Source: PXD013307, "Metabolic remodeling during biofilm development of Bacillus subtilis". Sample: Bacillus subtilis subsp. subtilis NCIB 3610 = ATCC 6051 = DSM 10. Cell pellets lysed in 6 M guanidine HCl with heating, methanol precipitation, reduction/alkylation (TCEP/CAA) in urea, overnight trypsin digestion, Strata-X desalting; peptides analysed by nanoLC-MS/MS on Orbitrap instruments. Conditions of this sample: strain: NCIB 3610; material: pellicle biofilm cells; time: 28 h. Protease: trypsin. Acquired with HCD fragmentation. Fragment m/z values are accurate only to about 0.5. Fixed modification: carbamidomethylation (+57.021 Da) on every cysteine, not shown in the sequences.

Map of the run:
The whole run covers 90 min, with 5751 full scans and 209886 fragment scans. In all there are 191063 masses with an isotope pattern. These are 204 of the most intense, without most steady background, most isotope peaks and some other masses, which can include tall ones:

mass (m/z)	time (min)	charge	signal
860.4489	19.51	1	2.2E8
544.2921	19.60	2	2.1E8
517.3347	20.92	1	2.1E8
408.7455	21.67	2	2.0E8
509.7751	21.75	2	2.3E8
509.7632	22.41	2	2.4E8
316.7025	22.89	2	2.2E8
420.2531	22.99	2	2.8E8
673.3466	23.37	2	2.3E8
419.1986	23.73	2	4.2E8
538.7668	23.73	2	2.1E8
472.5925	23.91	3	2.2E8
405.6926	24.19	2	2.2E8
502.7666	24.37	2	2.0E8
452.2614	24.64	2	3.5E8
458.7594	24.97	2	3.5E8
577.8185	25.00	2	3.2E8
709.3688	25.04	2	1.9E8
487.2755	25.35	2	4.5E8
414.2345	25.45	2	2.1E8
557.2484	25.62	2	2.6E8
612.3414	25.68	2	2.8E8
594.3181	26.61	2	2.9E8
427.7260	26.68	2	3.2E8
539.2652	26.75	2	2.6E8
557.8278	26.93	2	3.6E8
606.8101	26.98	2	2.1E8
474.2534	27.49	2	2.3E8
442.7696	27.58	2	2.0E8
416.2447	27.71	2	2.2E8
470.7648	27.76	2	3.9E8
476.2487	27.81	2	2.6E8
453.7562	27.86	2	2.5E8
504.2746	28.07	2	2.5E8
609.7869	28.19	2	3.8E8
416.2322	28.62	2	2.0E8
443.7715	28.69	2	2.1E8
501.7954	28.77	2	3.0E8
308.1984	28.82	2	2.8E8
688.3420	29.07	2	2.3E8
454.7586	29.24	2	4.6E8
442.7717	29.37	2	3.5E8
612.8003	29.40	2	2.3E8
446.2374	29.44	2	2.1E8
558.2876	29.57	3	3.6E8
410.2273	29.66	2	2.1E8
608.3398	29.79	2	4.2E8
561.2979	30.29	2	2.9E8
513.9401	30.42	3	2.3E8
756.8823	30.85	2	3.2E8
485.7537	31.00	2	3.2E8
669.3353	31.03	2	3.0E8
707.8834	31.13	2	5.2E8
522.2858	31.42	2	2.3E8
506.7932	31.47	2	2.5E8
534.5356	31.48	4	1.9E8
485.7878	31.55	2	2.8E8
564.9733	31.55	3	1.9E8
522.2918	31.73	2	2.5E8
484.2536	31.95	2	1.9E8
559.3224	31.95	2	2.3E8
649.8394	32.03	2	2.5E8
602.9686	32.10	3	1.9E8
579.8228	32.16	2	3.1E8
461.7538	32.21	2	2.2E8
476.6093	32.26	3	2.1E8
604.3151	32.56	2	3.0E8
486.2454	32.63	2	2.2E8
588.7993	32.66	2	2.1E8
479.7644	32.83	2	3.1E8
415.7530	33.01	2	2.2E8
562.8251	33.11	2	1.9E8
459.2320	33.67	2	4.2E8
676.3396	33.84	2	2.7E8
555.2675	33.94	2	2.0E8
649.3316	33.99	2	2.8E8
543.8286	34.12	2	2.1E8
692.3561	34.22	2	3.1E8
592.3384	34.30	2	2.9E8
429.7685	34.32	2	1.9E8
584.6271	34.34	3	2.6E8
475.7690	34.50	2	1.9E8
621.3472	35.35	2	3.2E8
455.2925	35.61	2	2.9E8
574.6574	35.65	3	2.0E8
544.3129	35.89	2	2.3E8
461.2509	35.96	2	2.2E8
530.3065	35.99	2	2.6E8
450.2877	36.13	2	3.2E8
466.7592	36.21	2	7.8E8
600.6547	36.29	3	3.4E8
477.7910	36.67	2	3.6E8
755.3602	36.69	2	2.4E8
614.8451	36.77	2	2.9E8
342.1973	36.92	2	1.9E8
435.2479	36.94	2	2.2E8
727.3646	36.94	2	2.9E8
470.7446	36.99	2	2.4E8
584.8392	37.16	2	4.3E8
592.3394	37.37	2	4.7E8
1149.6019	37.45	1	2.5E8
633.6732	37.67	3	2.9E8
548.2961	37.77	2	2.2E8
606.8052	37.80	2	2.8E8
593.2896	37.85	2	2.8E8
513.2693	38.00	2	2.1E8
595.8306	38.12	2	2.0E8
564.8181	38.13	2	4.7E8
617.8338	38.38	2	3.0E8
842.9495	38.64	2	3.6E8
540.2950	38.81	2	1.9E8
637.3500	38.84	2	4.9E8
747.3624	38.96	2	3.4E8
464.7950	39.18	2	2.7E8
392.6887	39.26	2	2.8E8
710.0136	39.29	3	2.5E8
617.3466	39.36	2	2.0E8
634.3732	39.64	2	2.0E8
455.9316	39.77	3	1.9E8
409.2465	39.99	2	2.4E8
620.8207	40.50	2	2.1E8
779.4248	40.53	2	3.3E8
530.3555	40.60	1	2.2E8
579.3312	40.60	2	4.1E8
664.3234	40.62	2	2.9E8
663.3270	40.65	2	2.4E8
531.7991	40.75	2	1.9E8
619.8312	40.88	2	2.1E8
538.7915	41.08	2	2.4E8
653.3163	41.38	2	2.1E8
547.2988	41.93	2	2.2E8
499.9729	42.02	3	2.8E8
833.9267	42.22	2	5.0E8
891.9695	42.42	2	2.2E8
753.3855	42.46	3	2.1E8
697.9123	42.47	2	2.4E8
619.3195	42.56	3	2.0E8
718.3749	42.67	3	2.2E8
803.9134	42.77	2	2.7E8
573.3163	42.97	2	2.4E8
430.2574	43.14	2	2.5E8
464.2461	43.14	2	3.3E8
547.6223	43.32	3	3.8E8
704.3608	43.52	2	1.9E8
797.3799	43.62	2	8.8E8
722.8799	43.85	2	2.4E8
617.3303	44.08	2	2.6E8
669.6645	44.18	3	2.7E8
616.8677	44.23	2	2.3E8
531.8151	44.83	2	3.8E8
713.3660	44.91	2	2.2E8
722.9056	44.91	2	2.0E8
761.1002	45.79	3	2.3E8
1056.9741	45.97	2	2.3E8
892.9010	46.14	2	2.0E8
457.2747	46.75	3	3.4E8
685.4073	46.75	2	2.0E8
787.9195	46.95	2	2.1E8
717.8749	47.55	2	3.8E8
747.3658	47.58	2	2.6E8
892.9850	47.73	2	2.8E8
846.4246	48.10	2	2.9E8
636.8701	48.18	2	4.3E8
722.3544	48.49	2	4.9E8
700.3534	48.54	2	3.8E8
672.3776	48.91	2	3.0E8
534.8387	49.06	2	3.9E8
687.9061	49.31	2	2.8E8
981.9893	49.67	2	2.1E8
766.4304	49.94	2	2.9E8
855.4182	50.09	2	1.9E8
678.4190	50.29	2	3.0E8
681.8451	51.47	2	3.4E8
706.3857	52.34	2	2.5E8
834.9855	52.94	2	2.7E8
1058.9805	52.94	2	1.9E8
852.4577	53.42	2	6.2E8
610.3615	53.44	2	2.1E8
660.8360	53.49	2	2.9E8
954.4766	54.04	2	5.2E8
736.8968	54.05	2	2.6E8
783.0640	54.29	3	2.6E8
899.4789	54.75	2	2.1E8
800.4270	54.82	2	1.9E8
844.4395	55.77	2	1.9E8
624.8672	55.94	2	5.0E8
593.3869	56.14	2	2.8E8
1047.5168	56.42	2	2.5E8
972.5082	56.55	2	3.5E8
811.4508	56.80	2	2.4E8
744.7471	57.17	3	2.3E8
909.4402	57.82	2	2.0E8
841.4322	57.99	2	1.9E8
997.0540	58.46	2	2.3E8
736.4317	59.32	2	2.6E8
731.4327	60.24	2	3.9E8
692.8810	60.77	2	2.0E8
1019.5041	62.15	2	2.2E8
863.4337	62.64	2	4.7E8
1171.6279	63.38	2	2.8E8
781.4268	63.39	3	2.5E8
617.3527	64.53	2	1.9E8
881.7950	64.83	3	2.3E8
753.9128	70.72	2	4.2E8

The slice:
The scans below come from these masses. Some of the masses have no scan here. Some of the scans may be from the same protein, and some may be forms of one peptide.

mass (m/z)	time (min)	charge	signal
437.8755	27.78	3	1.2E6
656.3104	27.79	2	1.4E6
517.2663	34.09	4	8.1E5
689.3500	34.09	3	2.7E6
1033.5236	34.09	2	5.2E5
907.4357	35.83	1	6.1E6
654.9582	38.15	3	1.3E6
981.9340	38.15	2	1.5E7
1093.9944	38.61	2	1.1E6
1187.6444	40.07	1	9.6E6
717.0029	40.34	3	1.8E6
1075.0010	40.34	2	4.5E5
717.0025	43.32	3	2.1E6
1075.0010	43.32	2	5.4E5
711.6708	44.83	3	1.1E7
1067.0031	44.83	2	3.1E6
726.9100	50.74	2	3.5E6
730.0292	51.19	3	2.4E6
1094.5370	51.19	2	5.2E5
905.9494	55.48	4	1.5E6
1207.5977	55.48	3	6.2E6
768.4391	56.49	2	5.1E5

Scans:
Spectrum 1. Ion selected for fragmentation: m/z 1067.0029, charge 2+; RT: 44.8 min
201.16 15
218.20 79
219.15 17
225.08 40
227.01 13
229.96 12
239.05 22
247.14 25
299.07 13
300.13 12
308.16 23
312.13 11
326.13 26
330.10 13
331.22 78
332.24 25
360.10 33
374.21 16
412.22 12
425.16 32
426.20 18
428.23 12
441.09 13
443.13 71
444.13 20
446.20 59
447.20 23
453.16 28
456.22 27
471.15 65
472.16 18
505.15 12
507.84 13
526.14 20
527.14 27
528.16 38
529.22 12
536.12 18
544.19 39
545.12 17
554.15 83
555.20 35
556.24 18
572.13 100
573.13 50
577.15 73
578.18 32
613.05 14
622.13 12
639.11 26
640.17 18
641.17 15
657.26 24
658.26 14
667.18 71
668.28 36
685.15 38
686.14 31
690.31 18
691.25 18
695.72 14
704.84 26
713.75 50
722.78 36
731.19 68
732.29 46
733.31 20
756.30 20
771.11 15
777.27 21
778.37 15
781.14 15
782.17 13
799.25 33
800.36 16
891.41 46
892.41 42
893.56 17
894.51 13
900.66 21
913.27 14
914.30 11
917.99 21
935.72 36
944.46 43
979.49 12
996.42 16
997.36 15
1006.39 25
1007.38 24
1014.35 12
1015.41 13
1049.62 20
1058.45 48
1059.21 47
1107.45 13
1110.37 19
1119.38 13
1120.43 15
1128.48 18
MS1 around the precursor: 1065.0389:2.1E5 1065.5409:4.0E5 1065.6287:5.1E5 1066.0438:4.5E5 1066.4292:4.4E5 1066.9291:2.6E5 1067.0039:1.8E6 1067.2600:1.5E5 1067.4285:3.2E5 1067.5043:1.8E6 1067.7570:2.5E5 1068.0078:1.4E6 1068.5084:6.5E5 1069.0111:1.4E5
Peak annotations: 218.20 y2, 247.14 b2, 331.22 y3, 428.23 y4-H2O, 443.13 a4, 446.20 y4, 447.20 y4 13C, 453.16 b4-H2O, 471.15 b4, 472.16 b4 13C, 544.19 a5, 554.15 b5-H2O, 555.20 b5-H2O 13C, 572.13 b5, 573.13 b5 13C, 577.15 y5, 578.18 y5 13C, 657.26 a6, 685.15 b6, 690.31 y6, 777.27 y7, 799.25 b7, 800.36 b7 13C, 891.41 y8, 913.27 b9, 944.46 y18(2+), 996.42 b10-H2O, 1006.39 y9, 1014.35 b10, 1119.38 y10
Shortlist: {"MDSHTINGGTIDNSIMDLAK": 0.99}
Source protein: Actin-like segregation protein (alfA, S5DTP8)

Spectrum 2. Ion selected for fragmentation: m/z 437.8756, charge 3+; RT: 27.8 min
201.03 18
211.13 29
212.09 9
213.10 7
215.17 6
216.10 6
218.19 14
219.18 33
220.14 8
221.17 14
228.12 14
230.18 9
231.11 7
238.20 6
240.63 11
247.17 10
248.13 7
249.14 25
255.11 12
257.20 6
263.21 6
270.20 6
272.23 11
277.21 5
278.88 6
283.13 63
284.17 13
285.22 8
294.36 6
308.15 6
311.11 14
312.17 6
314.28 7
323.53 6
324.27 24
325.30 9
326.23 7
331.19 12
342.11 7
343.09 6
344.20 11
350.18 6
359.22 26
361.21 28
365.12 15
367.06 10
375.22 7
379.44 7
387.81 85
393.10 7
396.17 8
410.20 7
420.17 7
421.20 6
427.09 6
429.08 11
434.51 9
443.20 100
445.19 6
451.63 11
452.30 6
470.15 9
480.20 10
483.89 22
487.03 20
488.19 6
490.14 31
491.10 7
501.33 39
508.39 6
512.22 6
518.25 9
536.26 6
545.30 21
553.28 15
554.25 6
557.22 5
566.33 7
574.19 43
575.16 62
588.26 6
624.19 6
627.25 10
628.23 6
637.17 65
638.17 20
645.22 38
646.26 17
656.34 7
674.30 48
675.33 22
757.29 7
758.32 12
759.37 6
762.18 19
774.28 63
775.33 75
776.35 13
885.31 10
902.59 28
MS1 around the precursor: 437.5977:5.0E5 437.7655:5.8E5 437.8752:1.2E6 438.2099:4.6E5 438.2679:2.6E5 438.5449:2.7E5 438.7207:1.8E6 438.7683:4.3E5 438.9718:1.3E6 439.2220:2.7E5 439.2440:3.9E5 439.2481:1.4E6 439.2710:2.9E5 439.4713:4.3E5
Peak annotations: 283.13 a2, 311.11 b2, 361.21 y3, 387.81 y6(2+), 410.20 b3, 451.63 y7(2+), 490.14 y4, 491.10 y4 13C, 501.33 y8(2+), 575.16 y9(2+), 637.17 y5, 638.17 y5 13C, 774.28 y6
Shortlist: {"YFVQHFEGER": 0.99}
Source protein: Actin-like segregation protein (alfA, S5DTP8)

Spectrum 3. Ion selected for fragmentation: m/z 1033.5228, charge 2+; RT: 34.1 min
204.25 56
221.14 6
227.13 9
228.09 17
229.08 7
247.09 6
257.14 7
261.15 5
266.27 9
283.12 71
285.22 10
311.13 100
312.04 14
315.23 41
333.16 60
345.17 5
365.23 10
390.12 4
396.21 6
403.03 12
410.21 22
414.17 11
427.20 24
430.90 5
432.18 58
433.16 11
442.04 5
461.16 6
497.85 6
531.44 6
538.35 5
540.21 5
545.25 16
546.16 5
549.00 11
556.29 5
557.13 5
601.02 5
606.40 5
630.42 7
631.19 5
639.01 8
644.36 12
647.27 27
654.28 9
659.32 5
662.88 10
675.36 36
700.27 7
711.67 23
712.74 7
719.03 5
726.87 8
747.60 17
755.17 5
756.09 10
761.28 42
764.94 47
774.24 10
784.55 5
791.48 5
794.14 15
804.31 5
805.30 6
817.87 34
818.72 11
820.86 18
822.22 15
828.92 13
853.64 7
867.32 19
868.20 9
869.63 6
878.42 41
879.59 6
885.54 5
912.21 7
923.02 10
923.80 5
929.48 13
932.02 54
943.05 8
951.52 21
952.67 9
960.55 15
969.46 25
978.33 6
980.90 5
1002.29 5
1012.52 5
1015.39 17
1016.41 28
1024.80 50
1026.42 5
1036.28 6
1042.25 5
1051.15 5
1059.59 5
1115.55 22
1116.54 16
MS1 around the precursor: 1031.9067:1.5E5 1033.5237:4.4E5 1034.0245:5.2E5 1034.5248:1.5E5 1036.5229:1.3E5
Relative to scan 2, the neutral mass is about 754.43 Da heavier. The peaks in common include that scan's b2 and b3. Shifted by that mass, divided by the ion's charge: that scan's y3 to 1115.55 (y10 here), y6(2+) to 764.94 (y13(2+) here), y7(2+) to 828.92 (y14(2+) here), y8(2+) to 878.42 (y15(2+) here).
Peak annotations: 204.25 y2, 283.12 a2, 311.13 b2, 333.16 y3, 410.21 b3, 432.18 y4, 433.16 y4 13C, 538.35 b4, 545.25 y5, 546.16 y5 13C, 644.36 y6, 647.27 a5 or b10(2+), 675.36 b5, 761.28 b12(2+), 764.94 y13(2+), 804.31 b6-H2O, 805.30 b6-NH3, 817.87 b13(2+), 828.92 y14(2+), 878.42 y15(2+), 929.48 y8, 932.02 b15(2+), 951.52 b7, 952.67 b7 13C, 1024.80 prec-H2O(2+), 1115.55 y10, 1116.54 y10 13C
Shortlist: {"YFVQHFEGEREVIVEGK": 0.99}
Source protein: Actin-like segregation protein (alfA, S5DTP8)

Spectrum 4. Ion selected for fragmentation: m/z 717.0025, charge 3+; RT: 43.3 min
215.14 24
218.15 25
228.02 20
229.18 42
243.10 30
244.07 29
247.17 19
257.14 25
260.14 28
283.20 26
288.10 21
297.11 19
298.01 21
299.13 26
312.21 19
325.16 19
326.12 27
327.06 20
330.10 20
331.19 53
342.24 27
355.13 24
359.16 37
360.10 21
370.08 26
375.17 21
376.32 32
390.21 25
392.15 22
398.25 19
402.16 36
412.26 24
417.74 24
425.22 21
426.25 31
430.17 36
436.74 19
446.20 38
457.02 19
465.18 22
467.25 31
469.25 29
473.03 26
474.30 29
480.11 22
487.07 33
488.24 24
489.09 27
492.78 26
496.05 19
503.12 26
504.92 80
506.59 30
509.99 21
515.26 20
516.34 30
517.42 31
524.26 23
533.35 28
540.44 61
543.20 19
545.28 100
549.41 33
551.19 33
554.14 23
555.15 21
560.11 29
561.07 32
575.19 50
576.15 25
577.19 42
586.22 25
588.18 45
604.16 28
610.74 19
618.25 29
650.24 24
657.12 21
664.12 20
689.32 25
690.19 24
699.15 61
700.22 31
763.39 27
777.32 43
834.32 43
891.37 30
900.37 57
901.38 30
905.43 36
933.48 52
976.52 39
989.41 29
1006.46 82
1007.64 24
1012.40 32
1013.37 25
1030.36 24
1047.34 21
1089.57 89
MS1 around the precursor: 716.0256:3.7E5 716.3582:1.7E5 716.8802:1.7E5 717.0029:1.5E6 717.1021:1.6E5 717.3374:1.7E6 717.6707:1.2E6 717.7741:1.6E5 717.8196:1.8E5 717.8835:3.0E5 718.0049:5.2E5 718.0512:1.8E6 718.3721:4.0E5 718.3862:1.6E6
Compared with scan 1, this peptide measures about 15.99 Da heavier. Recurring here: that scan's y2, y3, y4, y5, y7, y8 and y9. Shifted by that mass: scan 1's b4 to 487.07, b5 to 588.18, b10 to 1030.36.
Peak annotations: 218.15 y2, 331.19 y3, 436.74 b8(2+), 446.20 y4, 465.18 b9(2+), 487.07 b4, 577.19 y5, 588.18 b5, 610.74 y11(2+), 777.32 y7, 891.37 y8, 900.37 y17(2+), 989.41 y9-NH3, 1006.46 y9, 1007.64 y9 13C, 1030.36 b10
Shortlist: {"M[+15.9949]DSHTINGGTIDNSIMDLAK": 0.99}
Source protein: Actin-like segregation protein (alfA, S5DTP8)

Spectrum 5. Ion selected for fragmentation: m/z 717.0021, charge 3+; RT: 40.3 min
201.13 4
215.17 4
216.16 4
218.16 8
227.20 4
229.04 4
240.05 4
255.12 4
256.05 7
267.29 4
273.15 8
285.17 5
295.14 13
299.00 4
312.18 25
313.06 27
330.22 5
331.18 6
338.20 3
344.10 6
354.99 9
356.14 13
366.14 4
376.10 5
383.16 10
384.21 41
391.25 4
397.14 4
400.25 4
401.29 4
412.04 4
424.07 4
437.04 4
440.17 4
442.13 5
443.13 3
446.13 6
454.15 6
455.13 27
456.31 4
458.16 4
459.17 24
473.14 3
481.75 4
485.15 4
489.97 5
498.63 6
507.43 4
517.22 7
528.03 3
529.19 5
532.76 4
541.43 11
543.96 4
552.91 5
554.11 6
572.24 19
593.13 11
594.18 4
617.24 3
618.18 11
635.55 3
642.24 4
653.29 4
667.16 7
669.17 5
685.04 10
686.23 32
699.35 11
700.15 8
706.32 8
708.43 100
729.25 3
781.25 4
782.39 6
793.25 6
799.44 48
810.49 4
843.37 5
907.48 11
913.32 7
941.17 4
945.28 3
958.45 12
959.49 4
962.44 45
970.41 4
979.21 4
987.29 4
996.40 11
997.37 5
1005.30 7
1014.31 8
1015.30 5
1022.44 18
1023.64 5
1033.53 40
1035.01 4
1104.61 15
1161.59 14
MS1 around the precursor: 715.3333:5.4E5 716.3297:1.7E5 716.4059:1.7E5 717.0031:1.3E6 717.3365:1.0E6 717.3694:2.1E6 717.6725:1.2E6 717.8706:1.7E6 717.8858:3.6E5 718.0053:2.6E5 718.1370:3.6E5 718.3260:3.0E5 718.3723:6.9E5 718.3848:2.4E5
Compared with scan 1, this peptide measures about 15.99 Da heavier. Recurring here: scan 1's b5, b6, b7, b9, b10, y2 and y3. Shifted by that mass: scan 1's y5 to 593.13, y6 to 706.32, y8 to 907.48, y9 to 1022.44.
Peak annotations: 218.16 y2, 331.18 y3, 572.24 b5, 593.13 y5, 594.18 y5 13C, 685.04 b6, 706.32 y6, 799.44 b7, 907.48 y8, 913.32 b9, 996.40 b10-H2O, 997.37 b10-H2O 13C, 1014.31 b10, 1015.30 b10 13C, 1022.44 y9, 1023.64 y9 13C
Shortlist: {"MDSHTINGGTIDNSIM[+15.9949]DLAK": 0.99}
Source protein: Actin-like segregation protein (alfA, S5DTP8)

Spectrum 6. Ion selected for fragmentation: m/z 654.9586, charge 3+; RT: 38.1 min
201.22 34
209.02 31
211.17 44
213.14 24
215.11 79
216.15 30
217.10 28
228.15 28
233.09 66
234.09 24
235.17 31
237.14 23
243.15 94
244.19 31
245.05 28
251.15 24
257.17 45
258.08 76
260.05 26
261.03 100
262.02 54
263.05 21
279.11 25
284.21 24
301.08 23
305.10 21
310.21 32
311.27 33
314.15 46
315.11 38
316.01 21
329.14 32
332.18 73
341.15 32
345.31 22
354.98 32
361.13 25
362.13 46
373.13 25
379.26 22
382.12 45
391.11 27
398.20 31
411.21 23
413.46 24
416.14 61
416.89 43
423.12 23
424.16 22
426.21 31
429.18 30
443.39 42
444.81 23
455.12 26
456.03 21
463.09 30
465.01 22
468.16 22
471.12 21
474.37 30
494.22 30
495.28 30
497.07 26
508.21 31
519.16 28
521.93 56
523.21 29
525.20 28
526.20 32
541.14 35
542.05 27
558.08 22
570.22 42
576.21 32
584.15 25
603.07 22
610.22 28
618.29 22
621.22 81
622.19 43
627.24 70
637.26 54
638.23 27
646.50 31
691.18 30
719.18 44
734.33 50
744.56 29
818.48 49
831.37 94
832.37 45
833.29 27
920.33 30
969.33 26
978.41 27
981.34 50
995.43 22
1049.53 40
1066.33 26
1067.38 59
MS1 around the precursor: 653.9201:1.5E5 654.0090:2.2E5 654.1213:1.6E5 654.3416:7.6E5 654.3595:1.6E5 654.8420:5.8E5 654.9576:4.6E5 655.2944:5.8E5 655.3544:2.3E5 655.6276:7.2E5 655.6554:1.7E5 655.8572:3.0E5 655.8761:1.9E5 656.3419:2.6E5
Peak annotations: 261.03 y3, 362.13 y4, 416.14 y8(2+), 463.09 b4, 576.21 b5, 621.22 y6, 622.19 y6 13C, 637.26 y11(2+), 691.18 b6, 734.33 y7, 831.37 y8, 832.37 y8 13C, 969.33 b8
Shortlist: {"TCSNIDYDYPIVCTGGK": 0.99}
Source protein: Actin-like segregation protein (alfA, S5DTP8)

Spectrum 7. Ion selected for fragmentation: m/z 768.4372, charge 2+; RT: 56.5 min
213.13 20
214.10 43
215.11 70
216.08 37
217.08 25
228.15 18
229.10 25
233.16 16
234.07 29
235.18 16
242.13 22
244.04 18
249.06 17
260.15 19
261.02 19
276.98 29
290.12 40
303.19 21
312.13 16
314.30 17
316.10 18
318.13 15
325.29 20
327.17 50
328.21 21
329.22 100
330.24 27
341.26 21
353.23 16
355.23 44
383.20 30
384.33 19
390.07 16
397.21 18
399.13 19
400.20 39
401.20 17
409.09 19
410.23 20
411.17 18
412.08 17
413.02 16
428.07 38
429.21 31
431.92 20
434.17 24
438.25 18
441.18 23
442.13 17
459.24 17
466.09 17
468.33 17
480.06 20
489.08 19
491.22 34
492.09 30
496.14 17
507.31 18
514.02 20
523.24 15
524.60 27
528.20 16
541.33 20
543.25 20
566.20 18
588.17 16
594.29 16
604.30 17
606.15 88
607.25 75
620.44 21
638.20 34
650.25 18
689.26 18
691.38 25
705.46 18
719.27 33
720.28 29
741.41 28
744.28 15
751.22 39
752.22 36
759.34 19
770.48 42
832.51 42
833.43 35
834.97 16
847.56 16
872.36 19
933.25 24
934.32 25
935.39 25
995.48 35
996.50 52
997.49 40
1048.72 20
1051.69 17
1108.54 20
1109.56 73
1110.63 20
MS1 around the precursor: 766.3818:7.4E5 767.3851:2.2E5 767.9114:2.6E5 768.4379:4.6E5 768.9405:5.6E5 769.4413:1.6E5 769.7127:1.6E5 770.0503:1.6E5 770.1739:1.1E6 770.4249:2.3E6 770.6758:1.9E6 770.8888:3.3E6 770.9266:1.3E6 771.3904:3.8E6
Peak annotations: 215.11 b2, 234.07 y2, 312.13 b3-NH3, 329.22 b3, 410.23 b4-H2O, 428.07 b4, 434.17 y4, 491.22 y5, 523.24 b5-H2O, 541.33 b5, 606.15 y6, 719.27 y7, 759.34 prec-H2O(2+), 832.51 y8, 995.48 y9, 1108.54 y10
Shortlist: {"TLNVLYLIN[+0.9840]GSISK": 0.95}
Source protein: Actin-like segregation protein (alfA, S5DTP8)

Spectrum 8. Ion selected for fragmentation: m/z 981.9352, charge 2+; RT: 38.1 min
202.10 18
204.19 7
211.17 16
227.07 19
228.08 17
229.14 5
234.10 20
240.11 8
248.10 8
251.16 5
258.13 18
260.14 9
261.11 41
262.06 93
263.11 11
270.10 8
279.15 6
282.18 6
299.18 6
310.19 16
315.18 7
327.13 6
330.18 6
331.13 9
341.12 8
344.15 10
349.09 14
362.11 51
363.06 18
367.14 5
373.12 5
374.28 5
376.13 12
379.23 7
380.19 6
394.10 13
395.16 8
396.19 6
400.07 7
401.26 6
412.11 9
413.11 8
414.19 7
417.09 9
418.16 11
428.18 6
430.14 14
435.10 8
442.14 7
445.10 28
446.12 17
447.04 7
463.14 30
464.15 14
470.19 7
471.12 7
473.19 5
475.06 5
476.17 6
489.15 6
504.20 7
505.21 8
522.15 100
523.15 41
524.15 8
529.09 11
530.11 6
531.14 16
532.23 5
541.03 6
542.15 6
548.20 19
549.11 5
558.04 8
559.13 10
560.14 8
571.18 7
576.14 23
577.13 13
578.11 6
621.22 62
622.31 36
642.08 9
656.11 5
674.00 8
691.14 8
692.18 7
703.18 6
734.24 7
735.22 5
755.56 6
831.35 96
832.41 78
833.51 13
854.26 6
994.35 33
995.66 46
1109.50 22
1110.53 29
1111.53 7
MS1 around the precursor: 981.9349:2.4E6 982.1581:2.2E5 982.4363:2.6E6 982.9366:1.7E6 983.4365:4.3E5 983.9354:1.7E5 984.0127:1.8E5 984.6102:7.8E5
Same neutral mass as scan 6, at another charge and at about the same time. Recurring here: that scan's b4, b5, b6, y3, y4, y6, y7 and y8.
Peak annotations: 204.19 y2, 234.10 a2, 261.11 y3, 262.06 b2, 344.15 y4-H2O, 349.09 b3, 362.11 y4, 435.10 a4, 445.10 b4-H2O, 463.14 b4, 504.20 y5-H2O, 505.21 y5-NH3, 522.15 y5, 523.15 y5 13C, 548.20 a5, 559.13 b5-NH3, 576.14 b5, 621.22 y6, 691.14 b6, 734.24 y7, 831.35 y8, 854.26 b7, 994.35 y9, 1109.50 y10
Shortlist: {"TCSNIDYDYPIVCTGGK": 0.99}
Source protein: Actin-like segregation protein (alfA, S5DTP8)

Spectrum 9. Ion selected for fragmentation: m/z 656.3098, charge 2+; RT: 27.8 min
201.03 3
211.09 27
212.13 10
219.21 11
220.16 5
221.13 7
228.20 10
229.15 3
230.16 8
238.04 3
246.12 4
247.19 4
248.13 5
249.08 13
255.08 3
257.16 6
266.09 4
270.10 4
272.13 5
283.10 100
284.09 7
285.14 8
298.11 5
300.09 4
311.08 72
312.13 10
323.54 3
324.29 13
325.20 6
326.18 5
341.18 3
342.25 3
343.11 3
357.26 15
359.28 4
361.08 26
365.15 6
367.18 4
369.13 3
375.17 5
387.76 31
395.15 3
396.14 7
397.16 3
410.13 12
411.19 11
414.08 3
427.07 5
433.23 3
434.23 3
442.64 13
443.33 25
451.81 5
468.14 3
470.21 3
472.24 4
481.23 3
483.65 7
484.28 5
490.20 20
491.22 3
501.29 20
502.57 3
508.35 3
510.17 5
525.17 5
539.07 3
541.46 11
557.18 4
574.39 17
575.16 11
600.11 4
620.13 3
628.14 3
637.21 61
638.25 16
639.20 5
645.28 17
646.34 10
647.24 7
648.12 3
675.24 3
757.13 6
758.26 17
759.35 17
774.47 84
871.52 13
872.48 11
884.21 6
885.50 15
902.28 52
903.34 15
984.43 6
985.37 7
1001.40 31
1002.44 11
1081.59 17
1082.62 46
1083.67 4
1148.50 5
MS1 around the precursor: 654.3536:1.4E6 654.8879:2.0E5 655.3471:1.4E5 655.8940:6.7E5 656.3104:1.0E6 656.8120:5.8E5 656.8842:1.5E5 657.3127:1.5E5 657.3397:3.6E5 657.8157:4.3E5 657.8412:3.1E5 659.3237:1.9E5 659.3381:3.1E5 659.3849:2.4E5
The same neutral mass as scan 2, at another charge and at about the same time. Shared peaks include that scan's b2, b3, y3, y4, y5, y6, y6(2+) and y8(2+).
Peak annotations: 283.10 a2, 311.08 b2, 361.08 y3, 387.76 y6(2+), 410.13 b3, 442.64 y7-H2O(2+), 472.24 y4-H2O, 490.20 y4, 491.22 y4 13C, 501.29 y8(2+), 510.17 a4, 637.21 y5, 638.25 y5 13C, 675.24 b5, 774.47 y6, 902.28 y7, 903.34 y7 13C, 984.43 y8-NH3, 1001.40 y8, 1002.44 y8 13C, 1148.50 y9
Shortlist: {"YFVQHFEGER": 0.99}
Source protein: Actin-like segregation protein (alfA, S5DTP8)

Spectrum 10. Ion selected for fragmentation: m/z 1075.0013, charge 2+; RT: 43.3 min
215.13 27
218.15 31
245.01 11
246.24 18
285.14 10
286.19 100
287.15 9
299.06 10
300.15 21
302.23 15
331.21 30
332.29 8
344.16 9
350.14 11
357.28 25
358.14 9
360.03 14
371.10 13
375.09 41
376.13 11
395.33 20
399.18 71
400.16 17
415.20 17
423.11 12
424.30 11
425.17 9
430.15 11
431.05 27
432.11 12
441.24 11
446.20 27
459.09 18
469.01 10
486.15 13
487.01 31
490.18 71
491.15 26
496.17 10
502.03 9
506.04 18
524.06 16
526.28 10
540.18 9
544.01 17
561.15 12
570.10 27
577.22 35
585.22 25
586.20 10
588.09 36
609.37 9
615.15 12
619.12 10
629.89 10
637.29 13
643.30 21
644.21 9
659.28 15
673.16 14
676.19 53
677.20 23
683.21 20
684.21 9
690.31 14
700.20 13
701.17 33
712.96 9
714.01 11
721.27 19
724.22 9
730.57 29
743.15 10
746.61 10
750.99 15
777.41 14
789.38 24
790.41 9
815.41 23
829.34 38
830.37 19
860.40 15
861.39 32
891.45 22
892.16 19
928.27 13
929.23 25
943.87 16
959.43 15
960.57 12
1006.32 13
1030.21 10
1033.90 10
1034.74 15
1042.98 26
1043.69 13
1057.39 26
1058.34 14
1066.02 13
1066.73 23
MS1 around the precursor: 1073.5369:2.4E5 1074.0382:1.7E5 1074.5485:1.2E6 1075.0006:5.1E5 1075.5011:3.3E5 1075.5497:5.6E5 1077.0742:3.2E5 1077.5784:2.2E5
Same neutral mass as scan 4, at another charge and at about the same time. The peaks in common include that scan's b5, y2, y3, y4, y5, y7, y8 and y9.
Peak annotations: 218.15 y2, 245.01 b2-H2O, 331.21 y3, 350.14 b3, 446.20 y4, 459.09 a4, 469.01 b4-H2O, 487.01 b4, 570.10 b5-H2O, 577.22 y5, 588.09 b5, 673.16 a6, 683.21 b6-H2O, 684.21 b6-H2O 13C, 690.31 y6, 701.17 b6, 777.41 y7, 891.45 y8, 929.23 b9, 1006.32 y9, 1066.02 prec-H2O(2+)
Shortlist: {"M[+15.9949]DSHTINGGTIDNSIMDLAK": 0.99}
Source protein: Actin-like segregation protein (alfA, S5DTP8)

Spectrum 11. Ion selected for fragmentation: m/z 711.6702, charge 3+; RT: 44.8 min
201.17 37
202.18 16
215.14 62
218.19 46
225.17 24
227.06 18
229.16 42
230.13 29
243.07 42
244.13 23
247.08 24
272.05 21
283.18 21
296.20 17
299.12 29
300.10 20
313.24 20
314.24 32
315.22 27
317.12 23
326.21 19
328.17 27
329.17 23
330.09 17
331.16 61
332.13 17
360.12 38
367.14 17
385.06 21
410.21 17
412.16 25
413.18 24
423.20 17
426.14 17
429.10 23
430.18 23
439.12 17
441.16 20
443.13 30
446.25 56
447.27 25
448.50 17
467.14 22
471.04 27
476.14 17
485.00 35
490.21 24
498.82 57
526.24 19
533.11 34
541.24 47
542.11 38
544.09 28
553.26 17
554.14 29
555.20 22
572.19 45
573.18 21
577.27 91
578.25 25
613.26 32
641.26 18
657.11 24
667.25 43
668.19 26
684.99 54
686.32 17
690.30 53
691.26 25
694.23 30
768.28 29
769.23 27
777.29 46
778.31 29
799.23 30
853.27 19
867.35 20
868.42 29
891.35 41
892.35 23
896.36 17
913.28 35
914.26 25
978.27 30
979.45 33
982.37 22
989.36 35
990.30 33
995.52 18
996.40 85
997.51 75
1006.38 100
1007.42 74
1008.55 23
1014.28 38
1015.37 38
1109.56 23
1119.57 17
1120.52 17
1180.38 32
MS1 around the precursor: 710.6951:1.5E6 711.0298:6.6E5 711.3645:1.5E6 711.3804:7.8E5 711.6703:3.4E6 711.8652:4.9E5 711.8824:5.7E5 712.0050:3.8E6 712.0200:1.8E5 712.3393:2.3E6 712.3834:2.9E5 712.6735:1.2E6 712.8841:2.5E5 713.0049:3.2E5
Same neutral mass as scan 1, in a different charge state and at about the same time. The peaks in common include that scan's y3, y4, y5, y6, y7, y8, y9 and y10.
Peak annotations: 218.19 y2, 247.08 b2, 331.16 y3, 446.25 y4, 471.04 b4, 554.14 b5-H2O, 572.19 b5, 573.18 b5 13C, 577.27 y5, 578.25 y5 13C, 690.30 y6, 691.26 y6 13C, 777.29 y7, 778.31 y7 13C, 799.23 b7, 891.35 y8, 892.35 y8 13C, 913.28 b9, 914.26 b9 13C, 1006.38 y9, 1007.42 y9 13C, 1014.28 b10, 1119.57 y10
Shortlist: {"MDSHTINGGTIDNSIMDLAK": 0.99}
Source protein: Actin-like segregation protein (alfA, S5DTP8)

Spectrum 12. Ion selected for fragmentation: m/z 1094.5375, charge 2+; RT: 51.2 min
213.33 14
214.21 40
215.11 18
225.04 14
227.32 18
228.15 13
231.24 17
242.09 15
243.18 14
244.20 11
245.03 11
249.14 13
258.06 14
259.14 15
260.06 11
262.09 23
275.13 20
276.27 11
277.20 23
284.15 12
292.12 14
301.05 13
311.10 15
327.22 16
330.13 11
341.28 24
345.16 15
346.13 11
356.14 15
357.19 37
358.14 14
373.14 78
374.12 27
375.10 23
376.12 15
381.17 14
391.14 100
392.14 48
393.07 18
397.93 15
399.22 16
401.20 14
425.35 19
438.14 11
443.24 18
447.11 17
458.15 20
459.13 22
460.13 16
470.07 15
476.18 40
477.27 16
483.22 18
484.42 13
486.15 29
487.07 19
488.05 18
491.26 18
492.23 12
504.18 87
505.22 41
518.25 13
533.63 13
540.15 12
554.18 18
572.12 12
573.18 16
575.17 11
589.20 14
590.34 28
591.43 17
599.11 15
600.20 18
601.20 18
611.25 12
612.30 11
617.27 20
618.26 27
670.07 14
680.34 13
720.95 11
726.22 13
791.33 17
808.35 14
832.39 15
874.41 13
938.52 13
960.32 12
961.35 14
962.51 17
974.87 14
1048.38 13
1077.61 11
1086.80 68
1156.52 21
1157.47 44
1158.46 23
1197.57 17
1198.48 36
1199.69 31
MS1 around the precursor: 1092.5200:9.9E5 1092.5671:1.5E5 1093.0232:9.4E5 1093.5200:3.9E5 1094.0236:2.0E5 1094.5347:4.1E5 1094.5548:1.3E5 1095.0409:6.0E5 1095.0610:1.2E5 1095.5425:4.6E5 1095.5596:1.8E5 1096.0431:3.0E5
Peak annotations: 249.14 a2, 259.14 b2-H2O, 275.13 y2, 277.20 b2, 373.14 b3-H2O, 391.14 b3, 486.15 b4-H2O, 491.26 y4, 504.18 b4, 590.34 y5, 600.20 b5-NH3, 617.27 b5, 808.35 y7, 1197.57 y10
Shortlist: {"EFNLILTCPYESMVTDKK": 0.99}
Source protein: Actin-like segregation protein (alfA, S5DTP8)

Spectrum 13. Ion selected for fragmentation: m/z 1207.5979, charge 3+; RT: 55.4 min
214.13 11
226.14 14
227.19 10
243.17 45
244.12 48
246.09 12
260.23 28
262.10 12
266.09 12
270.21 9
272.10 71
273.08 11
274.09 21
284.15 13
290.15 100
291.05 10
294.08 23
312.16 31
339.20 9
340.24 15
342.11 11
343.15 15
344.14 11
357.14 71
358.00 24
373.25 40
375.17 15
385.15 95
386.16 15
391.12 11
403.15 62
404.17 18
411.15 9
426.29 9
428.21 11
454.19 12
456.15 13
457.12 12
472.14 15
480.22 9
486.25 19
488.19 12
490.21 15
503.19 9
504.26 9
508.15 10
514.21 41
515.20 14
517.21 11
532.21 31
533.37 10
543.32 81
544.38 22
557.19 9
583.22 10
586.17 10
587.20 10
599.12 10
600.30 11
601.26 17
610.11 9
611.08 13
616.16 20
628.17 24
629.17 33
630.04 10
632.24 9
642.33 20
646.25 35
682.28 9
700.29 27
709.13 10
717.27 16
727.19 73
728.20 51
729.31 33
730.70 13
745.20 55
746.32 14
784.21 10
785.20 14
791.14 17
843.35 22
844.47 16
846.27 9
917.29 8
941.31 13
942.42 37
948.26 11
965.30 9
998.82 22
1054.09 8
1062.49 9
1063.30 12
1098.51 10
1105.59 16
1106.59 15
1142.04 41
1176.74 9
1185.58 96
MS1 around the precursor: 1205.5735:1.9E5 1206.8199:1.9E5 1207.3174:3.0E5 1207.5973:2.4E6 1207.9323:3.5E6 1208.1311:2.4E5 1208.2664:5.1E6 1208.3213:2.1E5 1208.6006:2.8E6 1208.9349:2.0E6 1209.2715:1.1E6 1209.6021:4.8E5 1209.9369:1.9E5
Peak annotations: 260.23 y2, 262.10 a2, 272.10 b2-H2O or y5(2+), 290.15 b2, 373.25 y3, 375.17 a3, 385.15 b3-H2O, 386.16 b3-H2O 13C, 403.15 b3, 404.17 b3 13C, 486.25 y4, 514.21 b4-H2O, 515.20 b4-H2O 13C, 532.21 b4, 533.37 b4 13C, 543.32 y5, 544.38 y5 13C, 628.17 b5-H2O or y17(3+), 629.17 b5-NH3, 630.04 b5-NH3 13C, 646.25 b5, 717.27 a6, 745.20 b6, 746.32 b6 13C, 942.42 y9, 965.30 b8, 1062.49 y19(2+), 1105.59 y10, 1142.04 y21(2+), 1185.58 y22(2+)
Shortlist: {"ECLENVGYSTVSSAELGEDKPSYYVNSVGLLLK": 0.99}
Source protein: Actin-like segregation protein (alfA, S5DTP8)

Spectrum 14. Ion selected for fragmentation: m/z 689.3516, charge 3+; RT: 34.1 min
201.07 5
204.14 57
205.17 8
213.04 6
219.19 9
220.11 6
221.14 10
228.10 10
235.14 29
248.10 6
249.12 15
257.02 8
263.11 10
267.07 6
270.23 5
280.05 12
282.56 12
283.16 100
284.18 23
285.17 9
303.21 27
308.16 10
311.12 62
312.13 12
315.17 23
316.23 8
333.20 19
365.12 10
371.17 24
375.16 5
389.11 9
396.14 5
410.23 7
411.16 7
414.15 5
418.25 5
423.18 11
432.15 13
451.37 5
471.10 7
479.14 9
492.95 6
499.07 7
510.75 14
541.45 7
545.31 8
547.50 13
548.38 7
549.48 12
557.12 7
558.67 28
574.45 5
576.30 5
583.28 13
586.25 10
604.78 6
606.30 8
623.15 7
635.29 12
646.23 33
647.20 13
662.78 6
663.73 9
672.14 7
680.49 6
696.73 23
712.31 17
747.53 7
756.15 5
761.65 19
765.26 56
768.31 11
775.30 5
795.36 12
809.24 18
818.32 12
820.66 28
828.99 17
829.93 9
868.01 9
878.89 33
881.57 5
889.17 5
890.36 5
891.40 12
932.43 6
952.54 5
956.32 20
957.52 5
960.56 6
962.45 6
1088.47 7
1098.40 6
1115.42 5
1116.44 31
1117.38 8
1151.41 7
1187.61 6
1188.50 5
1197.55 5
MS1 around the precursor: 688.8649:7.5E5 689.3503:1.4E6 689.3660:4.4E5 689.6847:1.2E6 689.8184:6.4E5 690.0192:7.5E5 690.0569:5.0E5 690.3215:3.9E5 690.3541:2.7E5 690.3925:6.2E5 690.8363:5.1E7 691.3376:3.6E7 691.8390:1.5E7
Same neutral mass as scan 3, in a different charge state and at about the same time. The peaks in common include scan 3's b13(2+), y2, y3, y4, y5, y13(2+), y14(2+) and y15(2+).
Peak annotations: 204.14 y2, 283.16 a2, 311.12 b2, 315.17 y3-H2O, 333.20 y3, 410.23 b3, 432.15 y4, 545.31 y5, 549.48 y10-H2O(2+), 558.67 y10(2+), 586.25 y15(3+), 696.73 y12(2+), 712.31 b11(2+), 761.65 b12(2+), 765.26 y13(2+), 818.32 b13(2+), 828.99 y14(2+), 878.89 y15(2+), 960.56 b16(2+)
Shortlist: {"YFVQHFEGEREVIVEGK": 0.99}
Source protein: Actin-like segregation protein (alfA, S5DTP8)

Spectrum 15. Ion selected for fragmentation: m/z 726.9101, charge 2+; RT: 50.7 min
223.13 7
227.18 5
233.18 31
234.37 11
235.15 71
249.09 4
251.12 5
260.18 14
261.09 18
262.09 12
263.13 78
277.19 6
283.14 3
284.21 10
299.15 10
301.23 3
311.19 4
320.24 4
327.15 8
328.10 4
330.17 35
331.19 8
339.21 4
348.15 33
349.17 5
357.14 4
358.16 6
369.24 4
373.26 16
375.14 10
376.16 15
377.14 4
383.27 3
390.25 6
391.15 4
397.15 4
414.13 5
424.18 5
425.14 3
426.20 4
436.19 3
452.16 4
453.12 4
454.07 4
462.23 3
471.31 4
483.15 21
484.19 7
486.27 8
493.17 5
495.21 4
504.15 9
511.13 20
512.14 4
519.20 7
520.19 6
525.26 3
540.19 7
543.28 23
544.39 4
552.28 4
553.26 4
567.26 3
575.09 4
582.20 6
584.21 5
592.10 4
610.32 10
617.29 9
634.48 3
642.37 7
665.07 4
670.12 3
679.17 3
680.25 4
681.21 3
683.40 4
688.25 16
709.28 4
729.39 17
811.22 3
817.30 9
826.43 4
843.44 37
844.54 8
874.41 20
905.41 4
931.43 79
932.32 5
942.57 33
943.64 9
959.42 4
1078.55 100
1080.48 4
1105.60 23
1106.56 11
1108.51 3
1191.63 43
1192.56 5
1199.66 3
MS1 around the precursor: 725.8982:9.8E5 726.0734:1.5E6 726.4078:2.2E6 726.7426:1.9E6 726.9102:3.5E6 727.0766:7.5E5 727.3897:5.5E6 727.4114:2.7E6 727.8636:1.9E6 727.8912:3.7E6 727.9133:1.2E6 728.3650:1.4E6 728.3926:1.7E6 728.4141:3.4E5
Relative to scan 13, the neutral mass is about 2167.97 Da lighter. Recurring here: that scan's y2, y3, y4, y5, y9 and y10.
Peak annotations: 260.18 y2, 330.17 b3-H2O, 348.15 b3, 373.26 y3, 483.15 a4, 486.27 y4, 493.17 b4-H2O, 511.13 b4, 512.14 b4 13C, 543.28 y5, 544.39 y5 13C, 582.20 a5, 610.32 b5, 642.37 y6, 729.39 y7, 811.22 b7, 826.43 y8-NH3, 843.44 y8, 844.54 y8 13C, 942.57 y9, 943.64 y9 13C, 1080.48 b10, 1105.60 y10, 1106.56 y10 13C
Shortlist: {"PSYYVNSVGLLLK": 0.99}
Source protein: Actin-like segregation protein (alfA, S5DTP8)

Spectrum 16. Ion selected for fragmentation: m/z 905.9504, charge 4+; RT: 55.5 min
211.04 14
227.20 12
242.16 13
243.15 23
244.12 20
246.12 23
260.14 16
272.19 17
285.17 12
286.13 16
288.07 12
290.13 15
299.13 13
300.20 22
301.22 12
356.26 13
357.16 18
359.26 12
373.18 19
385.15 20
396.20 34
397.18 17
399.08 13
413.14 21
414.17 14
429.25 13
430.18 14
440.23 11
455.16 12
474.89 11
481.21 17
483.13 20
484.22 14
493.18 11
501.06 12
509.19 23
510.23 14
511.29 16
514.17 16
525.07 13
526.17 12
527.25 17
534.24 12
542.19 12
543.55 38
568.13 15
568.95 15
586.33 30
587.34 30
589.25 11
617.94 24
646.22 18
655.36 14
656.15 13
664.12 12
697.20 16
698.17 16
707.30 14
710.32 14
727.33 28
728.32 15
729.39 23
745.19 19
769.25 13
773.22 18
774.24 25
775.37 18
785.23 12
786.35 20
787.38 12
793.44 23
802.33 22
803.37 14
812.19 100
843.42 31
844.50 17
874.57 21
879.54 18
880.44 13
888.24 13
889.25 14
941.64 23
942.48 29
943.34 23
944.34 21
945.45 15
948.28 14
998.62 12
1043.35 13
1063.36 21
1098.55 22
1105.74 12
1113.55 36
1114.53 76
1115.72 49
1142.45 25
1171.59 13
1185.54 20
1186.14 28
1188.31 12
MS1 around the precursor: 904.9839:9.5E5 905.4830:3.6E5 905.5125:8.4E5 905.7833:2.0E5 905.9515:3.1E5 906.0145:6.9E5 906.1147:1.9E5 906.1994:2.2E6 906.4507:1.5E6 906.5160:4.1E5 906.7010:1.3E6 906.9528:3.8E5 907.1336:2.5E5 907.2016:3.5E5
Same neutral mass as scan 13, at another charge and at about the same time. The peaks in common include that scan's b5, b6, y2, y3, y5 and y9.
Peak annotations: 260.14 y2, 373.18 y3, 543.55 y5, 646.22 b5, 729.39 y7, 745.19 b6, 785.23 b7-NH3, 802.33 b7, 803.37 b7 13C, 843.42 y8, 844.50 y8 13C, 941.64 y17(2+), 942.48 y9, 943.34 y9 13C, 948.28 b8-NH3
Shortlist: {"ECLENVGYSTVSSAELGEDKPSYYVNSVGLLLK": 0.99}
Source protein: Actin-like segregation protein (alfA, S5DTP8)

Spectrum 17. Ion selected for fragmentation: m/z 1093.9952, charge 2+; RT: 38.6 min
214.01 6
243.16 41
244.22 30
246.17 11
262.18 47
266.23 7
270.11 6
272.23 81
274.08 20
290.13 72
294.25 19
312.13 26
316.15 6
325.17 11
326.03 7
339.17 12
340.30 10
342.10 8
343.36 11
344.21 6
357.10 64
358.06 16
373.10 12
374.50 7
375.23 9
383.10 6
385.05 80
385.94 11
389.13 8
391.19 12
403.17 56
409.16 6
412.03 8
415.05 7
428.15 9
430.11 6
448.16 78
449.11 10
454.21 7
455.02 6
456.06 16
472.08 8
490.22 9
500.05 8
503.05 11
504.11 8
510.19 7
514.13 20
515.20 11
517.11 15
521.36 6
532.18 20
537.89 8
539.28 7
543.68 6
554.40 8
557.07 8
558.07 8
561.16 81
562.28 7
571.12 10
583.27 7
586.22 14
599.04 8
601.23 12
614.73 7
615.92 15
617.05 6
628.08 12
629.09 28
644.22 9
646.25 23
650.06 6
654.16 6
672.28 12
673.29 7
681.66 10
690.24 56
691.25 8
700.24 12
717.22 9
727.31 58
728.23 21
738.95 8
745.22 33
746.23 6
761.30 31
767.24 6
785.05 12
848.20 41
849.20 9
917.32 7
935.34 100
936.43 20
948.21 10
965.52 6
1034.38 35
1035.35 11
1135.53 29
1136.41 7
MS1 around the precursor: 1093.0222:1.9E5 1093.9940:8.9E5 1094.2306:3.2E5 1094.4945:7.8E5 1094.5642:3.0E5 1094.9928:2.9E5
Relative to scan 13, this peptide measures about 1433.80 Da lighter. The peaks in common include scan 13's b2, b3, b4, b5, b6 and b8.
Peak annotations: 262.18 y2, 290.13 b2, 373.10 y3-H2O, 375.23 a3, 385.05 b3-H2O, 385.94 b3-H2O 13C, 391.19 y3, 403.17 b3, 430.11 y4-H2O, 448.16 y4, 449.11 y4 13C, 514.13 b4-H2O, 532.18 b4, 561.16 y5, 562.28 y5 13C, 628.08 b5-H2O, 629.09 b5-NH3, 646.25 b5, 672.28 y6-H2O, 690.24 y6, 691.25 y6 13C, 717.22 a6, 727.31 b6-H2O, 745.22 b6, 746.23 b6 13C, 761.30 y7, 848.20 y8, 849.20 y8 13C, 917.32 y9-H2O, 935.34 y9, 936.43 y9 13C, 948.21 b8-NH3, 965.52 b8, 1034.38 y10, 1135.53 y11
Shortlist: {"ECLENVGYSTVSSAELGEDK": 0.99}
Source protein: Actin-like segregation protein (alfA, S5DTP8)

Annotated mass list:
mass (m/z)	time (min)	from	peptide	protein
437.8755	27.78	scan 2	YFVQHFEGER	alfA
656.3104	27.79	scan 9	YFVQHFEGER	alfA
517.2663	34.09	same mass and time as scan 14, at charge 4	YFVQHFEGEREVIVEGK	alfA
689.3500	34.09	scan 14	YFVQHFEGEREVIVEGK	alfA
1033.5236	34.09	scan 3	YFVQHFEGEREVIVEGK	alfA
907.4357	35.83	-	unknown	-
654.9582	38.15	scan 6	TCSNIDYDYPIVCTGGK	alfA
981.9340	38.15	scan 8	TCSNIDYDYPIVCTGGK	alfA
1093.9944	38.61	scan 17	ECLENVGYSTVSSAELGEDK	alfA
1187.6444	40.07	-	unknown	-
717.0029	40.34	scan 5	MDSHTINGGTIDNSIM[+15.9949]DLAK	alfA
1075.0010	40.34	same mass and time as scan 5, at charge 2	MDSHTINGGTIDNSIM[+15.9949]DLAK	alfA
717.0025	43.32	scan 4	M[+15.9949]DSHTINGGTIDNSIMDLAK	alfA
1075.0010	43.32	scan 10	M[+15.9949]DSHTINGGTIDNSIMDLAK	alfA
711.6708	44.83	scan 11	MDSHTINGGTIDNSIMDLAK	alfA
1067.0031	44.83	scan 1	MDSHTINGGTIDNSIMDLAK	alfA
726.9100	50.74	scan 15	PSYYVNSVGLLLK	alfA
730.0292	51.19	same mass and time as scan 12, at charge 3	EFNLILTCPYESMVTDKK	alfA
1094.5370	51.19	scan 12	EFNLILTCPYESMVTDKK	alfA
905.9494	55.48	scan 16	ECLENVGYSTVSSAELGEDKPSYYVNSVGLLLK	alfA
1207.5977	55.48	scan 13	ECLENVGYSTVSSAELGEDKPSYYVNSVGLLLK	alfA
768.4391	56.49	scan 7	TLNVLYLIN[+0.9840]GSISK	alfA

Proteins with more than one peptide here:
- Scans 1, 2, 3, 4, 5, 6, 7, 8, 9, 10, 11, 12, 13, 14, 15, 16 and 17: 9 peptides of Actin-like segregation protein (alfA, S5DTP8). These scans cover residues 103-137, 173-206, 211-227 and 233-265 of its 275 residues.